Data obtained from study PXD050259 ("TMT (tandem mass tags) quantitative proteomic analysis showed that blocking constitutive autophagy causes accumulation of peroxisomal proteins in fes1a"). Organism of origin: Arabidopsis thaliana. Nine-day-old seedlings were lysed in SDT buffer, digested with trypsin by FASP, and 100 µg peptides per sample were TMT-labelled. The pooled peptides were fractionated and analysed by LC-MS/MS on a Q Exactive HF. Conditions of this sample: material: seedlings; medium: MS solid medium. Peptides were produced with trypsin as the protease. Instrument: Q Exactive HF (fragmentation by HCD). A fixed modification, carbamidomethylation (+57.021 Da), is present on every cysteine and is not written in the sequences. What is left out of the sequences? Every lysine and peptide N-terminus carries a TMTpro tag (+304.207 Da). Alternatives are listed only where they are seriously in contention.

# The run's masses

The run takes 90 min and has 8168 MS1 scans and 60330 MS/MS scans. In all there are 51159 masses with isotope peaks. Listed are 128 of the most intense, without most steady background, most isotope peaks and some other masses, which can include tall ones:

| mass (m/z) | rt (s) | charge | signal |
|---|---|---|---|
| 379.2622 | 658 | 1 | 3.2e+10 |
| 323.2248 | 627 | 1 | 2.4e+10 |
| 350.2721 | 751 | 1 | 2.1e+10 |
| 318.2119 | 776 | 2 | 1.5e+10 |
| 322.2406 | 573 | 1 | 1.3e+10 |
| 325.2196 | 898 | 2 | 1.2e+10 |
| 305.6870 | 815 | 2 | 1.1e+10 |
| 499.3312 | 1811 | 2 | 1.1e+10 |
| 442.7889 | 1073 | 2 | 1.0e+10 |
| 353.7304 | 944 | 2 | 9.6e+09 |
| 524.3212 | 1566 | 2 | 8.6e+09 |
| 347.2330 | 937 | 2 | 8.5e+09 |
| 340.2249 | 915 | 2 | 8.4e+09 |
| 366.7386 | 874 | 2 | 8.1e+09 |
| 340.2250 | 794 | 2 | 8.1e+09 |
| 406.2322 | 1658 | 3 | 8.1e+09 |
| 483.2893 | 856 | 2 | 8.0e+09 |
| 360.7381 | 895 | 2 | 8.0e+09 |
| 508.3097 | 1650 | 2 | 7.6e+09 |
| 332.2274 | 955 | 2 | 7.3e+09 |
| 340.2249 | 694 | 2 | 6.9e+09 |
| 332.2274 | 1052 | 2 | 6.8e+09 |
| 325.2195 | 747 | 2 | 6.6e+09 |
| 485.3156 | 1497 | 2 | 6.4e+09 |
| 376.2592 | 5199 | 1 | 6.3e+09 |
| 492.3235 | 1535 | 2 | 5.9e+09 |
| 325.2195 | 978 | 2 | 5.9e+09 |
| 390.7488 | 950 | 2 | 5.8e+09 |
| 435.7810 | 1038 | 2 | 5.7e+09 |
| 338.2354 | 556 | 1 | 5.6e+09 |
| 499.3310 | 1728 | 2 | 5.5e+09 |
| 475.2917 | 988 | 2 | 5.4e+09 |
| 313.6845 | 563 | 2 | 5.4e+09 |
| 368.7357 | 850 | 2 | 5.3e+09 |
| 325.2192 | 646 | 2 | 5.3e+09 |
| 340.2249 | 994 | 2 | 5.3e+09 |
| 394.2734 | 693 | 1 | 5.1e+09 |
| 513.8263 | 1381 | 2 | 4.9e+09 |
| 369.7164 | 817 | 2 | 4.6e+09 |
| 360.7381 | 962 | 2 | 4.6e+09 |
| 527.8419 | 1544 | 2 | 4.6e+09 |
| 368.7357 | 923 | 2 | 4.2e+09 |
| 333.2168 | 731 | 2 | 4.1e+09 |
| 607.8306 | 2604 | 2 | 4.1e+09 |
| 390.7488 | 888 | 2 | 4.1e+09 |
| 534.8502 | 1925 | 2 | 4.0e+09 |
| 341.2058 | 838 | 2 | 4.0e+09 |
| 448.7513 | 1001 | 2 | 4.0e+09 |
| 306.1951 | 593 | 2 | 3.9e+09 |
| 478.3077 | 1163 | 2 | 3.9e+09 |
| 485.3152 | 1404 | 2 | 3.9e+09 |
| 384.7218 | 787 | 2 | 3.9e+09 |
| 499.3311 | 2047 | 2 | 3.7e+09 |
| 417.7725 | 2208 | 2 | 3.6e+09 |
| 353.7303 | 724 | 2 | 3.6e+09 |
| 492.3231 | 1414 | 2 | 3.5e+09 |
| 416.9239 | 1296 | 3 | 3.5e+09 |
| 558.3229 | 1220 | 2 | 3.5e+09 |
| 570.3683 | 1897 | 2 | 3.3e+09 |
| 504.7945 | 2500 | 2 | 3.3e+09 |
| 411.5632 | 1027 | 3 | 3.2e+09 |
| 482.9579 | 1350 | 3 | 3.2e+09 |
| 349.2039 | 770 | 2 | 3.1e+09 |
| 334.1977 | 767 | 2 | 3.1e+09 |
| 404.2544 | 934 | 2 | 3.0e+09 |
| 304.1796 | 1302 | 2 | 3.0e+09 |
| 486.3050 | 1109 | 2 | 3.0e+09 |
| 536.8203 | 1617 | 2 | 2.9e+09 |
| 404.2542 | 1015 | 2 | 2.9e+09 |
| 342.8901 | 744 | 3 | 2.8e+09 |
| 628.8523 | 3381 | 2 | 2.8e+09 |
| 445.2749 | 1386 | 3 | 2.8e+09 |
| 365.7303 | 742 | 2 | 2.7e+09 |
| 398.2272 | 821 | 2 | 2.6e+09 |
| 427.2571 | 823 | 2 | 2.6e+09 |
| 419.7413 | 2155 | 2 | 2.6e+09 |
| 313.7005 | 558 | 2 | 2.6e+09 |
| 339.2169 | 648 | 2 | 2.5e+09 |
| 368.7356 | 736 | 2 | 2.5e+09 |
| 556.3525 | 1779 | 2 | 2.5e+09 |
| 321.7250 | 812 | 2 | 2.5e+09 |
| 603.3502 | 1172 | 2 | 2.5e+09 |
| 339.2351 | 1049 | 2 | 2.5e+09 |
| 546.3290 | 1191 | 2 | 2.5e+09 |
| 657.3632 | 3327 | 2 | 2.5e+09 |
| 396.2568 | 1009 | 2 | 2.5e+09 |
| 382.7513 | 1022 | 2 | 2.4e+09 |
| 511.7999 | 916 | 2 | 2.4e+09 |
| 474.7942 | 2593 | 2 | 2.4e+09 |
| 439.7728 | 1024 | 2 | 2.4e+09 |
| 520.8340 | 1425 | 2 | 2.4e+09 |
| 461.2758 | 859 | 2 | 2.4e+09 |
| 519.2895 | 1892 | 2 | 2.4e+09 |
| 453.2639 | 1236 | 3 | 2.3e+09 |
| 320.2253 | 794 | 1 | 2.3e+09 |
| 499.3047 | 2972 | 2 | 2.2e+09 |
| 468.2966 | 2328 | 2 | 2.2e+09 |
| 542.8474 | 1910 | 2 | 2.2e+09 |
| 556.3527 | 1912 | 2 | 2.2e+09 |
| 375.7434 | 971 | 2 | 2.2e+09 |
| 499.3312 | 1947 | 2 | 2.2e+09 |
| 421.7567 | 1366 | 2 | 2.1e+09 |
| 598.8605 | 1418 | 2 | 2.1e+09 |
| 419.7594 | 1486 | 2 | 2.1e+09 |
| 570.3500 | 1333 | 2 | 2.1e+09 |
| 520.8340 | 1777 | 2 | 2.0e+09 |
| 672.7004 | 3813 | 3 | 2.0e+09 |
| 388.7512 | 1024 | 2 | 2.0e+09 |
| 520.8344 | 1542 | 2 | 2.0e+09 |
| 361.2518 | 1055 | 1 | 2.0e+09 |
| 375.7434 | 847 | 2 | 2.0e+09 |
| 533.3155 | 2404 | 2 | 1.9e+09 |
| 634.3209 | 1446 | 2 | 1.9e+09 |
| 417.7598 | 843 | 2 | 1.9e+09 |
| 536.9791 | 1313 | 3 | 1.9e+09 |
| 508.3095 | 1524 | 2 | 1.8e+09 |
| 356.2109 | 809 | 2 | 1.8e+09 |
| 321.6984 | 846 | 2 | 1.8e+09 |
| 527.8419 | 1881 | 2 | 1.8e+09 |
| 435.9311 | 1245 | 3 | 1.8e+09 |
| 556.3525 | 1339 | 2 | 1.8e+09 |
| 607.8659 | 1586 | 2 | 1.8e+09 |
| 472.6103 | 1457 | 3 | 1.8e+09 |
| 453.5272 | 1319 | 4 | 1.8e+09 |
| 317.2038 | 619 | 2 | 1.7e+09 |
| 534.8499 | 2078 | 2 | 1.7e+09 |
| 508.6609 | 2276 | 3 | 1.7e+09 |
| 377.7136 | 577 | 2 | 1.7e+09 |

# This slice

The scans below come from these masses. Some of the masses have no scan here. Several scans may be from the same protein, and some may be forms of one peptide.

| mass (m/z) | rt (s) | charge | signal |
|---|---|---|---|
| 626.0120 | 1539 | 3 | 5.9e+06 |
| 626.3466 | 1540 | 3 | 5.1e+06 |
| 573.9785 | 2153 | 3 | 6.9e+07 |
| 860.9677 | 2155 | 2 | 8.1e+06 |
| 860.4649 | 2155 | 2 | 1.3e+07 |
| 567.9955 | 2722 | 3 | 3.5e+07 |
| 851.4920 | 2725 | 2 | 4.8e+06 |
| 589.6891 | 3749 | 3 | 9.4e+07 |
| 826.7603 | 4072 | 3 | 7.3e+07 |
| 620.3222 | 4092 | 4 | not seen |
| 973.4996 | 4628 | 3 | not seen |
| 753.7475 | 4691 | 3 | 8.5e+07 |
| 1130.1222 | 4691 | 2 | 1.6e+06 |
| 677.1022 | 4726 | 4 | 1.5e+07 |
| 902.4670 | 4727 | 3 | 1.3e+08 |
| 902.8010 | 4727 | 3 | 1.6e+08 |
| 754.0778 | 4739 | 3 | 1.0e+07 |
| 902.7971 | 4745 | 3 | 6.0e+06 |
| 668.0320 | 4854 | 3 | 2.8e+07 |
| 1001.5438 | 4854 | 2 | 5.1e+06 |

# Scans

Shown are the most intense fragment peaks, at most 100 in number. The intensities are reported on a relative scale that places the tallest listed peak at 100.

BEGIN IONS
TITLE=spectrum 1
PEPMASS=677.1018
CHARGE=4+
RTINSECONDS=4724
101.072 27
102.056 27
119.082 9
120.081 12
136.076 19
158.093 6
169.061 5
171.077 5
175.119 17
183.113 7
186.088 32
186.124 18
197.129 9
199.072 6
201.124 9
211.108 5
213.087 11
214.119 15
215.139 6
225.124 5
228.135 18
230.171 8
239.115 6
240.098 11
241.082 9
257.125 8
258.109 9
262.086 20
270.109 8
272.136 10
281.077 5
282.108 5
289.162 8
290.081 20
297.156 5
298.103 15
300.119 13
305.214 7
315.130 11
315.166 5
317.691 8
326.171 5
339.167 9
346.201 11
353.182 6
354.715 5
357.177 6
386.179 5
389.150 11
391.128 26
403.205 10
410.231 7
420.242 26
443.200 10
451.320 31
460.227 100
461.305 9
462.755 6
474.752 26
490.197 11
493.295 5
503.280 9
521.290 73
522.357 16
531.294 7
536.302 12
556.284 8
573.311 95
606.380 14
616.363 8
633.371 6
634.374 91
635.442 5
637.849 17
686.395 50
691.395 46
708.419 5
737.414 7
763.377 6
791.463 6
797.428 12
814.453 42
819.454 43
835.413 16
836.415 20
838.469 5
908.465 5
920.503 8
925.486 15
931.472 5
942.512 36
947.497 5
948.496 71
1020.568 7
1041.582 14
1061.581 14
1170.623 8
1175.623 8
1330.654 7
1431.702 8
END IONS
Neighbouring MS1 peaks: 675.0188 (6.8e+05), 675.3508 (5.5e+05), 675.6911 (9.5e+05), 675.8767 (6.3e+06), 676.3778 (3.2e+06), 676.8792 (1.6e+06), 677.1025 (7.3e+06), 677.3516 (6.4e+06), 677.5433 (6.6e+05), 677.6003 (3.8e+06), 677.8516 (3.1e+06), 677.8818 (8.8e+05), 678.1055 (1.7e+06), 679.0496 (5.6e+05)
Ranking:
#1 DTLGQEINVTCEVQQLLGNNR (99%)
Fragment ions:
- y1, 175.12
- y2, 289.16
- y3, 403.21
- y4, 460.23
- y5, 573.31
- y6, 686.40
- y7, 814.45
- y8, 942.51
- y9, 1041.58
- y10, 1170.62
- y11, 1330.65
- y12, 1431.70
- b1, 420.24
- b2, 521.29
- b3, 634.37
- b4, 691.40
- b5, 819.45
- b6, 948.50
- b7, 1061.58
- b8, 1175.62
- y1-NH3, 158.09
- y2-NH3, 272.14
- y3-NH3, 386.18
- y4-NH3, 443.20
- y5-NH3, 556.28
- y7-NH3, 797.43
- y8-NH3, 925.49
- b2-H2O, 503.28
- b3-H2O, 616.36
- b6-NH3, 931.47
- a2, 493.30
- a3, 606.38
- a5, 791.46
- a6, 920.50
- internal-VT-H2O, 183.11
- internal-GQ, 186.09
- internal-NV-CO, 186.12
- internal-TL-H2O, 197.13
- internal-VT, 201.12
- internal-NV, 214.12
- internal-TL, 215.14
- internal-IN, 228.14
- internal-QE-H2O, 240.10
- internal-QQ, 257.13
- internal-QE, 258.11
- internal-TC, 262.09
- internal-CE, 290.08
- internal-NVT-H2O, 297.16
- internal-GQE, 315.13
- internal-NVT, 315.17
- internal-EIN-H2O, 339.17
- internal-EIN, 357.18
- internal-CEV, 389.15
- internal-TCE, 391.13
- internal-VTCE, 490.20
- immonium Q, 101.07
- immonium E, 102.06
- intact tag, 305.21

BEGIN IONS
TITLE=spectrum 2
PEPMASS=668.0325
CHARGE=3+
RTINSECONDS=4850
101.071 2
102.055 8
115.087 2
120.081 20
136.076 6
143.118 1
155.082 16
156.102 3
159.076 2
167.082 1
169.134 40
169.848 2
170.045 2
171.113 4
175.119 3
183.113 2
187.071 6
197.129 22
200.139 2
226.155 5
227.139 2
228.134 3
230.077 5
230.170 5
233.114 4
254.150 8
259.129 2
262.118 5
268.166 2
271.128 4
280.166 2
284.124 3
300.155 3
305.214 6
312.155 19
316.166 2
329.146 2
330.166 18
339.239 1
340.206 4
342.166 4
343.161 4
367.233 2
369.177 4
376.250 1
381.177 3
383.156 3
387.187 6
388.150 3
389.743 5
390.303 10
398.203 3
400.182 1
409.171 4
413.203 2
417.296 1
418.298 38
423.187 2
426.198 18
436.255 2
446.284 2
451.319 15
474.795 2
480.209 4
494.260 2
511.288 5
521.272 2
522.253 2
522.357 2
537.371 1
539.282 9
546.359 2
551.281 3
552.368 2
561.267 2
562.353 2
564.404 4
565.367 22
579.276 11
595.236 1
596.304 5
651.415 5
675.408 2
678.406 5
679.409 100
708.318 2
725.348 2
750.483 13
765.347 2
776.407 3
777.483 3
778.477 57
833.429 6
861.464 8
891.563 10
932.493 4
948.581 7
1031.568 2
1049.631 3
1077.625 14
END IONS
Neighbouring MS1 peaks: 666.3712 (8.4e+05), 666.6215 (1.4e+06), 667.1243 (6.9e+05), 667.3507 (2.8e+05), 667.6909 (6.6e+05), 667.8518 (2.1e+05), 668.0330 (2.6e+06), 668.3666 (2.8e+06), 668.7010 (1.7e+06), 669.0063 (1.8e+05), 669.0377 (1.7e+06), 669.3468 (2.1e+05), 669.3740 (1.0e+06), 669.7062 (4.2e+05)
Ranking:
#1 IFNVLGEPVDNLGPVD (99%)
Fragment ions:
- y2, 233.11
- y3, 330.17
- y4, 387.19
- b1, 418.30
- b2, 565.37
- b3, 679.41
- b4, 778.48
- b5, 891.56
- b6, 948.58
- b7, 1077.63
- y3-H2O, 312.16
- y4-H2O, 369.18
- y6-H2O, 596.30
- a1, 390.30
- a2, 537.37
- a3, 651.42
- a4, 750.48
- a7, 1049.63
- internal-LG-CO, 143.12
- internal-GP, 155.08
- internal-GE-CO, 159.08
- internal-PV-CO, 169.13
- internal-LG, 171.11
- internal-GE, 187.07
- internal-PV, 197.13
- internal-NL-CO, 200.14
- internal-NL, 228.13
- internal-DN, 230.08
- internal-GPV, 254.15
- internal-FN, 262.12
- internal-LGP, 268.17
- internal-GEP, 284.12
- internal-LGE, 300.16
- internal-VDN, 329.15
- internal-DNL, 343.16
- internal-LGPV, 367.23
- internal-DNLG, 400.18
- internal-PVDN, 426.20
- internal-PVDNL, 539.28
- immonium E, 102.06
- immonium F, 120.08
- intact tag, 305.21

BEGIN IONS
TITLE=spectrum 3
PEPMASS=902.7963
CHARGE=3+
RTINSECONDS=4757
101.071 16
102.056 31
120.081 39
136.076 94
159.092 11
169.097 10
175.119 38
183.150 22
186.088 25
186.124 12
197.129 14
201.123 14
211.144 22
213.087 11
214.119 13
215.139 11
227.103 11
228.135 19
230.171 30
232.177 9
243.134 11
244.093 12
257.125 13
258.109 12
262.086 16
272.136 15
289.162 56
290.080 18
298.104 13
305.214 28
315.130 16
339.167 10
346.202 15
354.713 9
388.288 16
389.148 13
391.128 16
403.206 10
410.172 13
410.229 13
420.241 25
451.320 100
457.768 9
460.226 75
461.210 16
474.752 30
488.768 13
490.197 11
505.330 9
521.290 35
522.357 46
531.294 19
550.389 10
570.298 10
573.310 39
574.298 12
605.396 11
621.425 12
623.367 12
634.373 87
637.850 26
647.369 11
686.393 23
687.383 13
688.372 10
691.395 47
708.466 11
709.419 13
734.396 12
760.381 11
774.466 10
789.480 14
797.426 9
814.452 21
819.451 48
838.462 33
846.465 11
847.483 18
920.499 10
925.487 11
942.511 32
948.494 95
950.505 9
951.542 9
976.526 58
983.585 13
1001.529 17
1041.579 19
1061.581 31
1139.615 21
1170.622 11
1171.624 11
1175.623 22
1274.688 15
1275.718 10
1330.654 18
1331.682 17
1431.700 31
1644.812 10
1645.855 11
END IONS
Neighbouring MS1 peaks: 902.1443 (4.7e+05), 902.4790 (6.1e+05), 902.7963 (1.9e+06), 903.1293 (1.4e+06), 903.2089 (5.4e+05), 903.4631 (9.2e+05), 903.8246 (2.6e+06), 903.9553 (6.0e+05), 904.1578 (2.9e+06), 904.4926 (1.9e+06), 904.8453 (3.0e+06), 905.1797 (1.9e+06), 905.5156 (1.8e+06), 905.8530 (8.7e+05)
Ranking:
#1 DTLGQEINVTCEVQQLLGNNR picked at isotope +1 (99%)
Fragment ions:
- y1, 175.12
- y2, 289.16
- y3, 403.21
- y4, 460.23
- y5, 573.31
- y6, 686.39
- y7, 814.45
- y8, 942.51
- y9, 1041.58
- y10, 1170.62
- y11, 1330.65
- y12, 1431.70
- y14, 1644.81
- b1, 420.24
- b2, 521.29
- b3, 634.37
- b4, 691.40
- b5, 819.45
- b6, 948.49
- b7, 1061.58
- b8, 1175.62
- b9, 1274.69
- y2-NH3, 272.14
- y7-NH3, 797.43
- y8-NH3, 925.49
- a6, 920.50
- internal-GQE, 315.13
- internal-CEV, 389.15
- internal-TCE, 391.13
- internal-VTCE, 490.20
- immonium Q, 101.07
- immonium E, 102.06
- intact tag, 305.21
- y10 isotope, 1171.62

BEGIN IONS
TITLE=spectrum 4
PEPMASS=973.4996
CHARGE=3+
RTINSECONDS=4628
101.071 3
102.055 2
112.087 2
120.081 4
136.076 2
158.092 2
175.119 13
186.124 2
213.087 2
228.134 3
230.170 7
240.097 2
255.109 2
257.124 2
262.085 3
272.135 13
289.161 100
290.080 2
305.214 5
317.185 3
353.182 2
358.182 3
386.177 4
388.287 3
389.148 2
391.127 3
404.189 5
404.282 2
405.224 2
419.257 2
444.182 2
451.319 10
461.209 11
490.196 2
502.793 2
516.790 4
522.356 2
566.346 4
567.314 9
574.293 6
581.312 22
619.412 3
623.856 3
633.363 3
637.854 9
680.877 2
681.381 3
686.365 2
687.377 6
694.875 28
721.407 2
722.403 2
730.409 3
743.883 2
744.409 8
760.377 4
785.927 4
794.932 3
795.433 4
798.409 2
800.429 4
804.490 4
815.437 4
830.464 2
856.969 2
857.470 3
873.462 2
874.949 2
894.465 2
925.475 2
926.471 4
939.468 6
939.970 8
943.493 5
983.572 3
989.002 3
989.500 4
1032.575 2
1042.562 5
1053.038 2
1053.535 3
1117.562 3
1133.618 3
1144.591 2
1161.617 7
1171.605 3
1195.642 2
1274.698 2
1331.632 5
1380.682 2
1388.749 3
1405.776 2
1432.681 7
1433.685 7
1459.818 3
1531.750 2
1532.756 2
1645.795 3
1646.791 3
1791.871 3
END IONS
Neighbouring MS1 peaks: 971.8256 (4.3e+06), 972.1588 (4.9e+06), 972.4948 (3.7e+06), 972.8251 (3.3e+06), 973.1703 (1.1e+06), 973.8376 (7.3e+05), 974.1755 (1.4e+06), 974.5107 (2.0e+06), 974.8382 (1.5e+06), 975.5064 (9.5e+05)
Relative to scan 1, the neutral mass is about 213.10 Da heavier. The peaks in common include that scan's y1 and y2. Moved by the same mass: scan 1's b5 to 1032.58 (b7 here), b6 to 1161.62 (b8 here), b7 to 1274.70 (b9 here), b8 to 1388.75 (b10 here).
Ranking:
#1 GRDTLGQEINVTCEVQQLLGNNR (90%)
Fragment ions:
- y1, 175.12
- y2, 289.16
- b3, 633.36
- b3^2+, 317.19
- b7, 1032.58
- b7^2+, 516.79
- b8, 1161.62
- b8^2+, 581.31
- b9, 1274.70
- b9^2+, 637.85
- b10, 1388.75
- b10^2+, 694.88
- b11^2+, 744.41
- b12^2+, 794.93
- b13^2+, 874.95
- b14^2+, 939.47
- b15^2+, 989.00
- b16^2+, 1053.04
- y1-NH3, 158.09
- y2-NH3, 272.14
- y3-NH3, 386.18
- y8-NH3, 925.48
- b5-NH3, 830.46
- b8-NH3, 1144.59
- b10-NH3^2+, 686.37
- b12-H2O^2+, 785.93
- a8, 1133.62
- internal-IN, 228.13
- internal-QQ, 257.12
- internal-TC, 262.09
- internal-CE, 290.08
- internal-CEV, 389.15
- internal-TCE, 391.13
- internal-VTCE, 490.20
- immonium Q, 101.07
- immonium E, 102.06
- immonium R-NH3, 112.09
- intact tag, 305.21
- b12^2+ isotope, 795.43
- b14^2+ isotope, 939.97
- b15^2+ isotope, 989.50
- b16^2+ isotope, 1053.54

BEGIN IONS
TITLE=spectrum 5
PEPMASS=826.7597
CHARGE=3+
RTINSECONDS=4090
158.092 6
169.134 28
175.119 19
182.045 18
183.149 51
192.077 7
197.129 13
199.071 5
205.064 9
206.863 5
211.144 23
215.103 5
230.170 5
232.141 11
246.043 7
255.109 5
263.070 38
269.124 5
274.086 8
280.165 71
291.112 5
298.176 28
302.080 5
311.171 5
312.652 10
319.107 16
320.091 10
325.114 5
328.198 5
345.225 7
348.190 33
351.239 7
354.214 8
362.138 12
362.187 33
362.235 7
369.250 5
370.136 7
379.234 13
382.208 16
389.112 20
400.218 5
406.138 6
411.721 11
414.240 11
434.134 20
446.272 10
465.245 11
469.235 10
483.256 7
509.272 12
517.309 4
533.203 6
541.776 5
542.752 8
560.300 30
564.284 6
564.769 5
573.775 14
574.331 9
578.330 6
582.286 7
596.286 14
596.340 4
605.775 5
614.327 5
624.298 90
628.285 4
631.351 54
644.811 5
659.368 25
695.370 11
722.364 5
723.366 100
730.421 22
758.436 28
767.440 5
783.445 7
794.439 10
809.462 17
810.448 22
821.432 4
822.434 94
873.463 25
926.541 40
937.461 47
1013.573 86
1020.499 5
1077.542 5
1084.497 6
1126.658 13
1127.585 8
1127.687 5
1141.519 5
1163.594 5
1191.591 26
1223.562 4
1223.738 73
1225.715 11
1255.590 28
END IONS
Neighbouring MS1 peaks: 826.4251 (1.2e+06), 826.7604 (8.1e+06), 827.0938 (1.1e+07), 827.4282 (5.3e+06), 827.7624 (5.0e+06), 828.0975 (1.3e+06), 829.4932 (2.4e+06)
Ranking:
#1 GM(ox)DVVDM(ox)GNPLSVPVGGATLGR (99%)
Fragment ions:
- y1, 175.12
- y2, 232.14
- y3, 345.23
- y4, 446.27
- y5, 517.31
- y6, 574.33
- y7, 631.35
- y8, 730.42
- y9^2+, 414.24
- y10, 926.54
- y11, 1013.57
- y12, 1126.66
- b1, 362.24
- b2, 509.27
- b3, 624.30
- b4, 723.37
- b5, 822.43
- b6, 937.46
- b7, 1084.50
- b8, 1141.52
- y1-NH3, 158.09
- y3-NH3, 328.20
- y7-NH3, 614.33
- y9-H2O, 809.46
- y9-NH3, 810.45
- b3-CH4SO, 560.30
- b4-CH4SO, 659.37
- b5-CH4SO, 758.44
- b6-CH4SO, 873.46
- b7-CH4SO, 1020.50
- a4, 695.37
- a5, 794.44
- internal-VP-CO, 169.13
- internal-PL-CO, 183.15
- internal-VP, 197.13
- internal-M(ox)G, 205.06
- internal-PL, 211.14
- internal-DV, 215.10
- internal-M(ox)D, 263.07
- internal-GNP, 269.12
- internal-PLS-H2O, 280.17
- internal-PLS, 298.18
- internal-PVGG, 311.17
- internal-M(ox)GN, 319.11
- internal-DM(ox)G, 320.09
- internal-M(ox)DV, 362.14
- internal-GNPL, 382.21
- internal-DM(ox)GN, 434.13
- internal-PVGGAT, 483.26

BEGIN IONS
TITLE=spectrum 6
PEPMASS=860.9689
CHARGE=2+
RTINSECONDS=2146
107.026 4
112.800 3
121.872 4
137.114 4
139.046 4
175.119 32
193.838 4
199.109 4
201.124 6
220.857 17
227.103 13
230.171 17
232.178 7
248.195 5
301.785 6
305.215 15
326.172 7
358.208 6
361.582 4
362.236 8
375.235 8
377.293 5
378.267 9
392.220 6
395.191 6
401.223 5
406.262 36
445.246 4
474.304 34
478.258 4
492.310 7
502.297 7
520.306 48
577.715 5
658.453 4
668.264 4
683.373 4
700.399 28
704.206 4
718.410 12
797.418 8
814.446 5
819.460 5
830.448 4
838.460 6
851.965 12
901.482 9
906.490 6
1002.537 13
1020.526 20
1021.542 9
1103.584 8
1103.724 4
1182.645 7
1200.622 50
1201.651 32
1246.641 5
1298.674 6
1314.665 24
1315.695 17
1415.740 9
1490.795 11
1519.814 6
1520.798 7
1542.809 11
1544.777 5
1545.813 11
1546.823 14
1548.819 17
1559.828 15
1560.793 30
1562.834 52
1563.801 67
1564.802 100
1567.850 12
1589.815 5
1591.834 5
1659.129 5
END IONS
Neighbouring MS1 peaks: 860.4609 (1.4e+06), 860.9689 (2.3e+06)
Ranking:
#1 TNPTTSNPEVSIR picked at isotope +1 (99%)
Fragment ions:
- y1, 175.12
- y3, 375.24
- y4, 474.30
- y6, 700.40
- y7, 814.45
- y8, 901.48
- y9, 1002.54
- y10, 1103.58
- y11, 1200.62
- y12, 1314.67
- b1, 406.26
- b2, 520.31
- b4, 718.41
- b5, 819.46
- b6, 906.49
- b7, 1020.53
- b9, 1246.64
- b12, 1545.81
- y3-NH3, 358.21
- y6-NH3, 683.37
- y7-NH3, 797.42
- b2-H2O, 502.30
- a1, 378.27
- a2, 492.31
- precursor-NH3^2+, 851.97
- internal-PEV, 326.17
- intact tag, 305.22
- b12 isotope, 1546.82

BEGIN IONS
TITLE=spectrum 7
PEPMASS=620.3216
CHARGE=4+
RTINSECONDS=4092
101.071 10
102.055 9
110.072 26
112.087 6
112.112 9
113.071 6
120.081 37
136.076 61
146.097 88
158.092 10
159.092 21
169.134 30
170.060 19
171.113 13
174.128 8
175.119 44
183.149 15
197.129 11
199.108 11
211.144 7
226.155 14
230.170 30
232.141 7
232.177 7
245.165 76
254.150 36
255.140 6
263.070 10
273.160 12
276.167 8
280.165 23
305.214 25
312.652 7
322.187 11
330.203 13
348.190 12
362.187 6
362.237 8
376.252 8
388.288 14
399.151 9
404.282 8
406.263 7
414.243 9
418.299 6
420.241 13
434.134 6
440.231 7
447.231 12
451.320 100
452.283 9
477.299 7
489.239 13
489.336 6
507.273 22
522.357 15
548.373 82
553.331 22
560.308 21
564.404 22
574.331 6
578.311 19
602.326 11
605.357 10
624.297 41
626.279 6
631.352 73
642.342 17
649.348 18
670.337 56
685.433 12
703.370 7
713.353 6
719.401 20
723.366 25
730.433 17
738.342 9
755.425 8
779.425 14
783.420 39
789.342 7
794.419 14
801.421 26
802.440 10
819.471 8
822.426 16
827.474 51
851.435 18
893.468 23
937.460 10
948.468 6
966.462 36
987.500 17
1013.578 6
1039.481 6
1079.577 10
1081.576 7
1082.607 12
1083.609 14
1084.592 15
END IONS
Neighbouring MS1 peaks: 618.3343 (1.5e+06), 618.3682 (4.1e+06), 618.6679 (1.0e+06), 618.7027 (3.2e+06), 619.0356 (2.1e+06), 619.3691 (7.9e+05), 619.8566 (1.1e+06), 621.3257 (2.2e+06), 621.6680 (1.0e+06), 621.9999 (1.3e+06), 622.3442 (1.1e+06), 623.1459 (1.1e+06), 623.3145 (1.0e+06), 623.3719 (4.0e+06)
Same neutral mass as scan 5, at another charge and at about the same time. Shared peaks include that scan's b4, b6, y1, y2, y6, y7, y9^2+ and y11.
Ranking:
#1 GM(ox)DVVDM(ox)GNPLSVPVGGATLGR (99%)
Fragment ions:
- y1, 175.12
- y2, 232.14
- y6, 574.33
- y7, 631.35
- y9, 827.47
- y9^2+, 414.24
- y11, 1013.58
- b1, 362.24
- b3, 624.30
- b4, 723.37
- b6, 937.46
- y1-NH3, 158.09
- immonium R-NH3, 112.09
- intact tag, 305.21

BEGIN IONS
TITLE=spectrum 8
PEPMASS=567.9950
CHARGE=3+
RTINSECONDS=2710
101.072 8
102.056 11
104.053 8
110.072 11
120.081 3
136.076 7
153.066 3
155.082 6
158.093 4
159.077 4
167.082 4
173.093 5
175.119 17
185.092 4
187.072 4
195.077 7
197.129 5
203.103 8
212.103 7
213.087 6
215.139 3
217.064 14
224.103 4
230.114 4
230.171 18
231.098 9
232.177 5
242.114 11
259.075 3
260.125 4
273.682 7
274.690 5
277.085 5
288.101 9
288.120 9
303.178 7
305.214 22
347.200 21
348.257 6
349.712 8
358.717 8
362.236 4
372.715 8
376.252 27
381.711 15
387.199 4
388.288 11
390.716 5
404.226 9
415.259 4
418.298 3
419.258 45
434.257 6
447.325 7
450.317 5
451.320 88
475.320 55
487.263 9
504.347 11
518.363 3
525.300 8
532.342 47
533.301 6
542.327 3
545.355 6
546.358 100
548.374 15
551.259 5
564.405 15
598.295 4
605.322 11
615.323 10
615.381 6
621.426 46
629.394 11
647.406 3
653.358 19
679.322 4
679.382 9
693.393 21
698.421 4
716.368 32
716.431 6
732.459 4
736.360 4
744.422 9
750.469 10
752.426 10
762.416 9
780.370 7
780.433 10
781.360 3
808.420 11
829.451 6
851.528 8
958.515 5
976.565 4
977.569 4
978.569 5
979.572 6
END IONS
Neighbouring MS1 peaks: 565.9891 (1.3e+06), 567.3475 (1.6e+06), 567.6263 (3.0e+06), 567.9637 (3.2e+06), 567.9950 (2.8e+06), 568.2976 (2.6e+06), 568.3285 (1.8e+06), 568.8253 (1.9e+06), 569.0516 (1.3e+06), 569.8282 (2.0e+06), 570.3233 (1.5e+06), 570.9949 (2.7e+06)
Ranking:
#1 AVAM(ox)SATEGLK (99%)
Fragment ions:
- y1, 451.32
- y2, 564.41
- y3, 621.43
- y4, 750.47
- b1, 376.25
- b2, 475.32
- b3, 546.36
- b4, 693.39
- y4-H2O, 732.46
- y9-H2O^2+, 605.32
- b4-CH4SO, 629.39
- b5-CH4SO, 716.43
- b5-H2O, 762.42
- a1, 348.26
- a2, 447.33
- a3, 518.36
- internal-SAT-H2O, 242.11
- internal-SAT, 260.13
- internal-TEG, 288.12
- immonium E, 102.06
- immonium M, 104.05
- intact tag, 305.21
Looks chimeric with: NIM(ox)EITQM(ox)TGAR/3 at m/z 567.63, with y1 175.12, y3 303.18, y4 404.23, b2 532.34, y5 551.26, y6 679.32, b3 679.38, y7 780.37, b4 808.42

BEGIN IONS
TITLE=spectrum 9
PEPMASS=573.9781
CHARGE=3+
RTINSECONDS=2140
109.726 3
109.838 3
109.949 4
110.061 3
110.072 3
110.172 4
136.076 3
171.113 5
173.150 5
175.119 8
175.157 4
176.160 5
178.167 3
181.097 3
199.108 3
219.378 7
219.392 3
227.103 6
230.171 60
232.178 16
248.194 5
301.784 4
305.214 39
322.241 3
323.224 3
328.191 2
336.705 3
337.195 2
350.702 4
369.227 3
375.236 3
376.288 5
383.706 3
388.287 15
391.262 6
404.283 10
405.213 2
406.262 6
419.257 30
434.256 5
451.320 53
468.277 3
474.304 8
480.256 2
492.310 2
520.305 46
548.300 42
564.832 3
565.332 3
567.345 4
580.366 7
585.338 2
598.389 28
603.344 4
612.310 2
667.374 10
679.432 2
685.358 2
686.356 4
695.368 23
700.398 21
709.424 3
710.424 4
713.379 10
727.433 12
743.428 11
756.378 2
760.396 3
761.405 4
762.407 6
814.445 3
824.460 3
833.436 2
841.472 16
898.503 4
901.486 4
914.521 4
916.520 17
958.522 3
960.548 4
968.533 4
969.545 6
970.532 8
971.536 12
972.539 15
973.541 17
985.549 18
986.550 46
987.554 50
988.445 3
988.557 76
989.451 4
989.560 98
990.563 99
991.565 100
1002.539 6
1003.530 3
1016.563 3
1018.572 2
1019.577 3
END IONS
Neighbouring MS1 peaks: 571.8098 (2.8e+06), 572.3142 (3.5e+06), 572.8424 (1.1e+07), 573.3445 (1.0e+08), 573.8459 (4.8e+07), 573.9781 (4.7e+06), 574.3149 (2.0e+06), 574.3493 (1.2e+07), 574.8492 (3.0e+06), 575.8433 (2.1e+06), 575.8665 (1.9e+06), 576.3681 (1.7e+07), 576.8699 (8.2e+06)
Ranking:
#1 TNPTTSNPEVSIR (90%)
Fragment ions:
- y1, 175.12
- y3, 375.24
- y4, 474.30
- y5, 603.34
- y6, 700.40
- y6^2+, 350.70
- y7, 814.45
- y8, 901.49
- y9, 1002.54
- b1, 406.26
- b2, 520.31
- y5-H2O, 585.34
- a2, 492.31
- intact tag, 305.21

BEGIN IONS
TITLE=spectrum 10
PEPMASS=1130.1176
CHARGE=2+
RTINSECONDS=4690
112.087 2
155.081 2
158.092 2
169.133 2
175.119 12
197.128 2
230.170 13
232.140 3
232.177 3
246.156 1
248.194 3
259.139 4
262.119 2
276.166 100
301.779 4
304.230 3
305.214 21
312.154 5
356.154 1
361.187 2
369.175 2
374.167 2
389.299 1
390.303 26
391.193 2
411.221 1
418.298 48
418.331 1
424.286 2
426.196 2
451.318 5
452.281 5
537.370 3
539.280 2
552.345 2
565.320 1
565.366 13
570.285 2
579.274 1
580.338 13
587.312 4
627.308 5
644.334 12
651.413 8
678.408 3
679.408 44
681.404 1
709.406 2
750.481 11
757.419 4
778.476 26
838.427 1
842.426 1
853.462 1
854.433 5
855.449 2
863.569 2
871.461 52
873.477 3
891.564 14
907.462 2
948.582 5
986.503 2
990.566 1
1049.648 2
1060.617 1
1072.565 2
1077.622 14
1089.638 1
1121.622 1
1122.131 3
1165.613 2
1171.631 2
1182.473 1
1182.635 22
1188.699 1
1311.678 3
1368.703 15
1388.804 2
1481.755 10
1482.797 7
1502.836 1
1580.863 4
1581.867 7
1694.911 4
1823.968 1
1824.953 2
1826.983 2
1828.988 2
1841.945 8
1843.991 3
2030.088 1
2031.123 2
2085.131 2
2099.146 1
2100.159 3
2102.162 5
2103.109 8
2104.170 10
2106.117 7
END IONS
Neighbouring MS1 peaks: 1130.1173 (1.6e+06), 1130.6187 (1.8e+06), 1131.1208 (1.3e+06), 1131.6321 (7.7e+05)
Compared with scan 2, this peptide measures about 257.14 Da heavier. The peaks in common include that scan's b1, b2, b3, b4, b5, b6 and b7. Shifted by that mass: scan 2's y3 to 587.31 (y5 here), y4 to 644.33 (y6 here).
Ranking:
#1 IFNVLGEPVDNLGPVDTR (99%)
Fragment ions:
- y1, 175.12
- y2, 276.17
- y3, 391.19
- y5, 587.31
- y6, 644.33
- y7, 757.42
- y8, 871.46
- y14, 1481.76
- y17, 1841.95
- b1, 418.30
- b2, 565.37
- b3, 679.41
- b4, 778.48
- b5, 891.56
- b6, 948.58
- b7, 1077.62
- b17, 2085.13
- y1-NH3, 158.09
- y2-NH3, 259.14
- y3-NH3, 374.17
- y5-NH3, 570.29
- y6-NH3, 627.31
- y8-NH3, 854.43
- a1, 390.30
- a2, 537.37
- a3, 651.41
- a4, 750.48
- a5, 863.57
- internal-GP, 155.08
- internal-PV-CO, 169.13
- internal-PV, 197.13
- internal-FN, 262.12
- internal-PVD, 312.15
- internal-FNV, 361.19
- internal-GPVD, 369.18
- internal-PVDN, 426.20
- internal-PVDNL, 539.28
- immonium R-NH3, 112.09
- intact tag, 305.21

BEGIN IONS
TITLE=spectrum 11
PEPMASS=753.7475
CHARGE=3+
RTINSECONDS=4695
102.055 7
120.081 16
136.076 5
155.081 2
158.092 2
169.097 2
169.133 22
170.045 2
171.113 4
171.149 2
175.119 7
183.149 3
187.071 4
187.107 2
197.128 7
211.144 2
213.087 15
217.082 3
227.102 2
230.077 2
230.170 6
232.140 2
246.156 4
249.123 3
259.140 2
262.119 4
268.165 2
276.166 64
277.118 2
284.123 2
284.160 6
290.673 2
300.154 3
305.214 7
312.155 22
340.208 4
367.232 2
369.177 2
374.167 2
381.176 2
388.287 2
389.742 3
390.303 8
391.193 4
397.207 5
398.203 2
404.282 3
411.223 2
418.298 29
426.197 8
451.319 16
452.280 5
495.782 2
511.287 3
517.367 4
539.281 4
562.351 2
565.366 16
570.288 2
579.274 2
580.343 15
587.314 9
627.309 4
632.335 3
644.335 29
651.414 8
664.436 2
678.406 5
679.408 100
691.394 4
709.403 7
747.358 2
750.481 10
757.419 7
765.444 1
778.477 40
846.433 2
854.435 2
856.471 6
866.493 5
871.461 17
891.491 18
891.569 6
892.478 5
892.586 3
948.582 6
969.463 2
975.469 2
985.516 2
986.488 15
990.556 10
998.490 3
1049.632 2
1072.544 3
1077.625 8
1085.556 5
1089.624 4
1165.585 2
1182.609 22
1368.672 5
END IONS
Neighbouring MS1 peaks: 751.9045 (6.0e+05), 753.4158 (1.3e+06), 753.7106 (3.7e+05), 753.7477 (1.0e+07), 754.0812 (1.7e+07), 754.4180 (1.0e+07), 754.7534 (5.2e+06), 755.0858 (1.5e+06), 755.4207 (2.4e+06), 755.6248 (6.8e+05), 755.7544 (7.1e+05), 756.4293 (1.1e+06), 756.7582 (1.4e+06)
The same neutral mass as scan 10, in a different charge state and at about the same time. The peaks in common include that scan's b7, y1, y2, y3, y5, y6, y7 and y8.
Ranking:
#1 IFNVLGEPVDNLGPVDTR (99%)
Fragment ions:
- y1, 175.12
- y2, 276.17
- y3, 391.19
- y5, 587.31
- y6, 644.34
- y7, 757.42
- y8, 871.46
- y9, 986.49
- y10, 1085.56
- y11, 1182.61
- y13, 1368.67
- b1, 418.30
- b2, 565.37
- b3, 679.41
- b4, 778.48
- b5, 891.57
- b6, 948.58
- b7, 1077.63
- y1-NH3, 158.09
- y2-NH3, 259.14
- y3-NH3, 374.17
- y5-NH3, 570.29
- y6-NH3, 627.31
- y8-NH3, 854.44
- y9-NH3, 969.46
- y11-NH3, 1165.59
- a1, 390.30
- a3, 651.41
- a4, 750.48
- a7, 1049.63
- internal-GP, 155.08
- internal-PV-CO, 169.13
- internal-LG, 171.11
- internal-GE, 187.07
- internal-PV, 197.13
- internal-DT, 217.08
- internal-EP, 227.10
- internal-DN, 230.08
- internal-FN, 262.12
- internal-LGP, 268.17
- internal-GEP, 284.12
- internal-LGE, 300.15
- internal-PVD, 312.16
- internal-LGPV, 367.23
- internal-GPVD, 369.18
- internal-LGEP, 397.21
- internal-PVDN, 426.20
- internal-PVDNL, 539.28
- immonium E, 102.06
- immonium F, 120.08
- intact tag, 305.21
Looks chimeric with: VLFSDVSAYEVDLGTDAR/3 at m/z 754.39, with y2 246.16, b2 517.37, y6 632.34, b3 664.44, y7 747.36, y8 846.43, b5 866.49, y9 975.47

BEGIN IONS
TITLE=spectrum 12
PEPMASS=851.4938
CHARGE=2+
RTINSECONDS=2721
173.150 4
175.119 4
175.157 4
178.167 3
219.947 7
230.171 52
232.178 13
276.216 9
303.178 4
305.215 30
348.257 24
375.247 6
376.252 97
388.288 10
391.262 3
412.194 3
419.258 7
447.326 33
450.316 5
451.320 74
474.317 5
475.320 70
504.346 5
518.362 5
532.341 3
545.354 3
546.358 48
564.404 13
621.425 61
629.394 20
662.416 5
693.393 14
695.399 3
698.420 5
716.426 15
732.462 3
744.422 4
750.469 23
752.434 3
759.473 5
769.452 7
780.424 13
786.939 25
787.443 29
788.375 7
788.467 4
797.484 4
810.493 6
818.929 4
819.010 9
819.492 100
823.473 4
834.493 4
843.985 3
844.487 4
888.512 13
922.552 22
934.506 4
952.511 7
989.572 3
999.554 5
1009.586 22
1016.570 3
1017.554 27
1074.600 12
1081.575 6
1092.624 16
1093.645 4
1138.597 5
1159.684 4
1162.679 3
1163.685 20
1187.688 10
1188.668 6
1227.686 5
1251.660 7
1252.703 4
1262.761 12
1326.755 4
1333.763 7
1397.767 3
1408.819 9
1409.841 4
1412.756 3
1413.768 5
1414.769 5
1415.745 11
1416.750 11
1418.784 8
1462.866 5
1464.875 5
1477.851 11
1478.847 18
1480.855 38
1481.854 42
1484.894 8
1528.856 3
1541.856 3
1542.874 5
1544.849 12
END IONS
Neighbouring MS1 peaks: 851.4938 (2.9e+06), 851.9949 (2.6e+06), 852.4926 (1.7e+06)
The same neutral mass as scan 8, at another charge and at about the same time. The peaks in common include scan 8's b1, b2, b3, b4, y1, y2, y3 and y4.
Ranking:
#1 AVAM(ox)SATEGLK (99%)
Fragment ions:
- y1, 451.32
- y2, 564.40
- y3, 621.43
- y4, 750.47
- y6, 922.55
- y7, 1009.59
- b1, 376.25
- b2, 475.32
- b3, 546.36
- b4, 693.39
- b5, 780.42
- b7, 952.51
- b10, 1251.66
- y4-H2O, 732.46
- y5-NH3, 834.49
- y8-CH4SO, 1092.62
- b4-CH4SO, 629.39
- b5-CH4SO, 716.43
- b7-CH4SO, 888.51
- b7-H2O, 934.51
- b8-CH4SO, 1017.55
- a1, 348.26
- a2, 447.33
- a3, 518.36
- a5, 752.43
- precursor-CH4SO^2+, 819.49
- intact tag, 305.22

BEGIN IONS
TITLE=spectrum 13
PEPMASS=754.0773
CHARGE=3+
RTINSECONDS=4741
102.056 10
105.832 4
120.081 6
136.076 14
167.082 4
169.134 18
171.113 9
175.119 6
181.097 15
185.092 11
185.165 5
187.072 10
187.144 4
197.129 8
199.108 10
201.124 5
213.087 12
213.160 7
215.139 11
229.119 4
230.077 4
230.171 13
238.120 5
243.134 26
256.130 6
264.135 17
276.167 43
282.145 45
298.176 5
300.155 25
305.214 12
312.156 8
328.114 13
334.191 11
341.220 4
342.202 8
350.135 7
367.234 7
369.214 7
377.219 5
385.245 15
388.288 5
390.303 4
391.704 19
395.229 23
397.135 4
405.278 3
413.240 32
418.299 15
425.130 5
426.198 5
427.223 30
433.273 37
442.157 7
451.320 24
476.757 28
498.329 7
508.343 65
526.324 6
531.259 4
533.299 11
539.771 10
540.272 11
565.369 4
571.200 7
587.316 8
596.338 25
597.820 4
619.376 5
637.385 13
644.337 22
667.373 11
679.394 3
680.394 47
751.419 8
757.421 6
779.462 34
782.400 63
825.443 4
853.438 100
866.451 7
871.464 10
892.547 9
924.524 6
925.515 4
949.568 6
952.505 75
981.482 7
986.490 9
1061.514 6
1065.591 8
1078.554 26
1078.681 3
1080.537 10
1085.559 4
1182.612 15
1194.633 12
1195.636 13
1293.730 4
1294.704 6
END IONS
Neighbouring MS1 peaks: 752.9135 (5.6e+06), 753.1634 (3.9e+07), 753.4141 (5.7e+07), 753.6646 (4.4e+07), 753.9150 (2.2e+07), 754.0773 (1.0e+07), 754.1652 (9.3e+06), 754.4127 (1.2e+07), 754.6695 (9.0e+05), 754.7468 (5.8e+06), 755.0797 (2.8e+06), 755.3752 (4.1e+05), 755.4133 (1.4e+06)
Against scan 11, this peptide measures about 0.99 Da heavier. Recurring here: that scan's y2, y5, y6, y7, y8, y9, y10 and y11. Moved by the same mass: scan 11's b3 to 680.39, b4 to 779.46, b5 to 892.55, b6 to 949.57.
Ranking:
#1 IFN(deam)VLGEPVDNLGPVDTR (99%)
Fragment ions:
- y1, 175.12
- y2, 276.17
- y5, 587.32
- y6, 644.34
- y7, 757.42
- y8, 871.46
- y9, 986.49
- y10, 1085.56
- y11, 1182.61
- b1, 418.30
- b2, 565.37
- b3, 680.39
- b4, 779.46
- b5, 892.55
- b6, 949.57
- y15-NH3^2+, 782.40
- a1, 390.30
- internal-LGE-H2O, 282.15
- internal-LGE, 300.16
- internal-PVD, 312.16
- internal-LGPV, 367.23
- internal-PVDN, 426.20
- immonium E, 102.06
- immonium F, 120.08
- intact tag, 305.21

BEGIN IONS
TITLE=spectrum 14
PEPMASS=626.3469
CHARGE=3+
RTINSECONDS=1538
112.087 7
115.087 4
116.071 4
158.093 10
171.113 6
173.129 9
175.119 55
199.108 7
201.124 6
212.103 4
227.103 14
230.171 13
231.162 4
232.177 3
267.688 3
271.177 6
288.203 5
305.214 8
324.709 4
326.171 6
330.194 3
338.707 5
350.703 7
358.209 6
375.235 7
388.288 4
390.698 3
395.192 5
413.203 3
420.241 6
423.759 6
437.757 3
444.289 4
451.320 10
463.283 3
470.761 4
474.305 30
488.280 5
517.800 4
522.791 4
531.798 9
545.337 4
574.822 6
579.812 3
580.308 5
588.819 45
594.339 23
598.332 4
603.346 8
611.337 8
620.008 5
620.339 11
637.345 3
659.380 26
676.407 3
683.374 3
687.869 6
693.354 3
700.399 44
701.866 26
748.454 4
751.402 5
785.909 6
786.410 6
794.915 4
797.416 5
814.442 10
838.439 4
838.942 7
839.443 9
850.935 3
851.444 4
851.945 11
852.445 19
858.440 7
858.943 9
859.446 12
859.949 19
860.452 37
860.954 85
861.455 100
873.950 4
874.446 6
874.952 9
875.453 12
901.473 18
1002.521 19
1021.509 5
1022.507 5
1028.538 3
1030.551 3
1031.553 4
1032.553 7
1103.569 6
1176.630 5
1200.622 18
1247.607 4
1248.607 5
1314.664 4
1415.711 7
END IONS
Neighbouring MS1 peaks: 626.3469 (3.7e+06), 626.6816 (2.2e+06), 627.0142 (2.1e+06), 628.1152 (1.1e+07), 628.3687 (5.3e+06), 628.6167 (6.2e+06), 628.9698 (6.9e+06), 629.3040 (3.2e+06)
Ranking:
#1 RTNPTTSNPEVSIR picked at isotope +1 (99%)
Fragment ions:
- y1, 175.12
- y2, 288.20
- y3, 375.24
- y4, 474.31
- y5, 603.35
- y6, 700.40
- y6^2+, 350.70
- y7, 814.44
- y8, 901.47
- y9, 1002.52
- y10, 1103.57
- y11, 1200.62
- y12, 1314.66
- y13, 1415.71
- b1^2+, 231.16
- b3, 676.41
- b3^2+, 338.71
- b5^2+, 437.76
- b6^2+, 488.28
- b7^2+, 531.80
- b8, 1176.63
- b8^2+, 588.82
- b9^2+, 637.35
- b10^2+, 701.87
- b11^2+, 751.40
- b12^2+, 794.92
- y1-NH3, 158.09
- y2-NH3, 271.18
- y3-NH3, 358.21
- y6-NH3, 683.37
- y7-NH3, 797.42
- b2-NH3, 545.34
- b3-NH3, 659.38
- b3-NH3^2+, 330.19
- b7-H2O^2+, 522.79
- b8-H2O^2+, 579.81
- b8-NH3^2+, 580.31
- b10-NH3^2+, 693.35
- b12-H2O^2+, 785.91
- b12-NH3^2+, 786.41
- precursor-H2O^3+, 620.01
- precursor-NH3^3+, 620.34
- internal-PT-CO, 171.11
- internal-SI-CO, 173.13
- internal-PT, 199.11
- internal-SI, 201.12
- internal-NP, 212.10
- internal-PE, 227.10
- internal-PEV, 326.17
- internal-PEVS, 413.20
- immonium R-NH3, 112.09
- intact tag, 305.21

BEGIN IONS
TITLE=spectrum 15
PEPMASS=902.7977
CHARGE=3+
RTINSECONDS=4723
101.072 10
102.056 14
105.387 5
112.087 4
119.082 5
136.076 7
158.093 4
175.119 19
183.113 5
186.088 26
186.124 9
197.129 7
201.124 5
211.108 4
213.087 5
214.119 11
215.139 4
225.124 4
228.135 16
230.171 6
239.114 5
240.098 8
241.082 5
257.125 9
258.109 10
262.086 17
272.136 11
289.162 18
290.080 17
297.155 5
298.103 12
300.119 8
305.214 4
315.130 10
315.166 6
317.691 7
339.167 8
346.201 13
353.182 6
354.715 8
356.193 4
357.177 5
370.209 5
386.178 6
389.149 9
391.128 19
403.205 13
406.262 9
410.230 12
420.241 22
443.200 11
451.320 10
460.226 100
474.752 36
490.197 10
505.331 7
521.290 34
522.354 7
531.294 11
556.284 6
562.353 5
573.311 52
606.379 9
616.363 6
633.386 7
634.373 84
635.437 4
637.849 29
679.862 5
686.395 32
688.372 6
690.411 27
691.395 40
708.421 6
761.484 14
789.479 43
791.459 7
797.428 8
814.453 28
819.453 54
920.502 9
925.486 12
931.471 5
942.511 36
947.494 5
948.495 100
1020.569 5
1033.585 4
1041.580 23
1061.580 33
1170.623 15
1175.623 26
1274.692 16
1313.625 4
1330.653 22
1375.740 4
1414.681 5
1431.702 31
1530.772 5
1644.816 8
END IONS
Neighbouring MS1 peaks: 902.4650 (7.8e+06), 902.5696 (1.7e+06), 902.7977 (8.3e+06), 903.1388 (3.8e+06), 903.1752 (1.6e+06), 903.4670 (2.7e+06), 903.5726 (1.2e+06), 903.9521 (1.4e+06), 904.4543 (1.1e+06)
Ranking:
#1 DTLGQEINVTCEVQQLLGNNR picked at isotope +1 (99%)
Fragment ions:
- y1, 175.12
- y2, 289.16
- y3, 403.21
- y4, 460.23
- y5, 573.31
- y6, 686.40
- y7, 814.45
- y8, 942.51
- y9, 1041.58
- y10, 1170.62
- y11, 1330.65
- y12, 1431.70
- y13, 1530.77
- y14, 1644.82
- b1, 420.24
- b2, 521.29
- b3, 634.37
- b4, 691.40
- b5, 819.45
- b6, 948.50
- b7, 1061.58
- b8, 1175.62
- b9, 1274.69
- b10, 1375.74
- y1-NH3, 158.09
- y2-NH3, 272.14
- y3-NH3, 386.18
- y4-NH3, 443.20
- y5-NH3, 556.28
- y7-NH3, 797.43
- y8-NH3, 925.49
- y11-NH3, 1313.63
- y12-NH3, 1414.68
- b3-H2O, 616.36
- b6-NH3, 931.47
- a3, 606.38
- a5, 791.46
- a6, 920.50
- a7, 1033.59
- internal-VT-H2O, 183.11
- internal-GQ, 186.09
- internal-NV-CO, 186.12
- internal-TL-H2O, 197.13
- internal-VT, 201.12
- internal-NV, 214.12
- internal-TL, 215.14
- internal-IN, 228.14
- internal-QE-H2O, 240.10
- internal-QQ, 257.13
- internal-QE, 258.11
- internal-TC, 262.09
- internal-CE, 290.08
- internal-NVT-H2O, 297.16
- internal-GQE, 315.13
- internal-NVT, 315.17
- internal-EIN-H2O, 339.17
- internal-VQQ, 356.19
- internal-EIN, 357.18
- internal-QQL, 370.21
- internal-CEV, 389.15
- internal-TCE, 391.13
- internal-VTCE, 490.20
- immonium Q, 101.07
- immonium E, 102.06
- immonium R-NH3, 112.09
- intact tag, 305.21

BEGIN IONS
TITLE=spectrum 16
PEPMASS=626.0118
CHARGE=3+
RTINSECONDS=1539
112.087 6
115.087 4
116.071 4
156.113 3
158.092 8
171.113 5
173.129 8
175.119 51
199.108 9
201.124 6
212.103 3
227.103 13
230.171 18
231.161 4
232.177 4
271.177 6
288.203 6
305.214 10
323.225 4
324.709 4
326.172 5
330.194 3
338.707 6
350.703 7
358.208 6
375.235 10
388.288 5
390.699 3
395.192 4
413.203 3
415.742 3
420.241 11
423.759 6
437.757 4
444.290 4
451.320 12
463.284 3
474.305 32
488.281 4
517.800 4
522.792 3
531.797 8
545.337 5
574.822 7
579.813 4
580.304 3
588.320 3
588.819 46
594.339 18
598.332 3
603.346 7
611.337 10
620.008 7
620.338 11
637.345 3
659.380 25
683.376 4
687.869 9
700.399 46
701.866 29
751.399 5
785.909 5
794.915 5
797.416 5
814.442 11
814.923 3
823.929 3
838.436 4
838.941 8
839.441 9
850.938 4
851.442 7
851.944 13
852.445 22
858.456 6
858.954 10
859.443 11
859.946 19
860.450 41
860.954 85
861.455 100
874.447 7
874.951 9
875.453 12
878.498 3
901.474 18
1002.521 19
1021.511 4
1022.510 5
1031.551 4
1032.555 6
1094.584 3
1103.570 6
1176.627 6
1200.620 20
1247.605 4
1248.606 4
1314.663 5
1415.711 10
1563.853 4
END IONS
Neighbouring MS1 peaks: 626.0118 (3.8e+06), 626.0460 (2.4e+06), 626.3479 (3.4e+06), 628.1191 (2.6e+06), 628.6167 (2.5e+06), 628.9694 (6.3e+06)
Relative to scan 9, this peptide measures about 156.10 Da heavier. The peaks in common include that scan's y3, y4, y5, y6, y6^2+, y7, y8 and y9.
Ranking:
#1 RTNPTTSNPEVSIR (99%)
Fragment ions:
- y1, 175.12
- y2, 288.20
- y3, 375.24
- y4, 474.31
- y5, 603.35
- y6, 700.40
- y6^2+, 350.70
- y7, 814.44
- y8, 901.47
- y9, 1002.52
- y10, 1103.57
- y11, 1200.62
- y12, 1314.66
- y13, 1415.71
- b1^2+, 231.16
- b3^2+, 338.71
- b5^2+, 437.76
- b6^2+, 488.28
- b7^2+, 531.80
- b8, 1176.63
- b8^2+, 588.82
- b9^2+, 637.35
- b10^2+, 701.87
- b11^2+, 751.40
- b12^2+, 794.92
- y1-NH3, 158.09
- y2-NH3, 271.18
- y3-NH3, 358.21
- y6-NH3, 683.38
- y7-NH3, 797.42
- b2-NH3, 545.34
- b3-NH3, 659.38
- b3-NH3^2+, 330.19
- b7-H2O^2+, 522.79
- b8-H2O^2+, 579.81
- b8-NH3^2+, 580.30
- b12-H2O^2+, 785.91
- precursor-H2O^3+, 620.01
- precursor-NH3^3+, 620.34
- internal-PT-CO, 171.11
- internal-SI-CO, 173.13
- internal-PT, 199.11
- internal-SI, 201.12
- internal-NP, 212.10
- internal-PE, 227.10
- internal-PEV, 326.17
- internal-PEVS, 413.20
- immonium R-NH3, 112.09
- intact tag, 305.21

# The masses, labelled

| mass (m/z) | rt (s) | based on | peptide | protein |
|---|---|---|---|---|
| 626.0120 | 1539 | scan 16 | RTNPTTSNPEVSIR | atpB |
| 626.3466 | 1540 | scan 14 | RTNPTTSNPEVSIR picked at isotope +1 | atpB |
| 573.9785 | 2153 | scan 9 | TNPTTSNPEVSIR | atpB |
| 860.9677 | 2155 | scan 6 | TNPTTSNPEVSIR picked at isotope +1 | atpB |
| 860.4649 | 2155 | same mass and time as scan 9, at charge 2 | TNPTTSNPEVSIR | atpB |
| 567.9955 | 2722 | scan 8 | AVAM(ox)SATEGLK | atpB |
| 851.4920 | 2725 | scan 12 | AVAM(ox)SATEGLK | atpB |
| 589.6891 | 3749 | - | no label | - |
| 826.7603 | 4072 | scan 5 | GM(ox)DVVDM(ox)GNPLSVPVGGATLGR | atpB |
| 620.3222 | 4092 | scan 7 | GM(ox)DVVDM(ox)GNPLSVPVGGATLGR | atpB |
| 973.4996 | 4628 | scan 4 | GRDTLGQEINVTCEVQQLLGNNR | atpB |
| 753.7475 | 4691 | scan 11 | IFNVLGEPVDNLGPVDTR | atpB |
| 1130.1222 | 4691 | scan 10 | IFNVLGEPVDNLGPVDTR | atpB |
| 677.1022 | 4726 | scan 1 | DTLGQEINVTCEVQQLLGNNR | atpB |
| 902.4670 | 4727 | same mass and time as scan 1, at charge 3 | DTLGQEINVTCEVQQLLGNNR | atpB |
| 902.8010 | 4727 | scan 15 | DTLGQEINVTCEVQQLLGNNR picked at isotope +1 | atpB |
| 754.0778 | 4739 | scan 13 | IFN(deam)VLGEPVDNLGPVDTR | atpB |
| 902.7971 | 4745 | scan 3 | DTLGQEINVTCEVQQLLGNNR picked at isotope +1 | atpB |
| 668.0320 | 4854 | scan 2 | IFNVLGEPVDNLGPVD | atpB |
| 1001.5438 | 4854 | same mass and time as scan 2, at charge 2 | IFNVLGEPVDNLGPVD | atpB |

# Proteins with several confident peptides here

- Scans 1, 2, 3, 4, 5, 6, 7, 8, 9, 10, 11, 12, 13, 14, 15 and 16: 8 peptides of ATP synthase subunit beta, chloroplastic (atpB, P19366). These scans cover residues 2-15, 51-73, 76-86 and 88-127 of its 498 residues.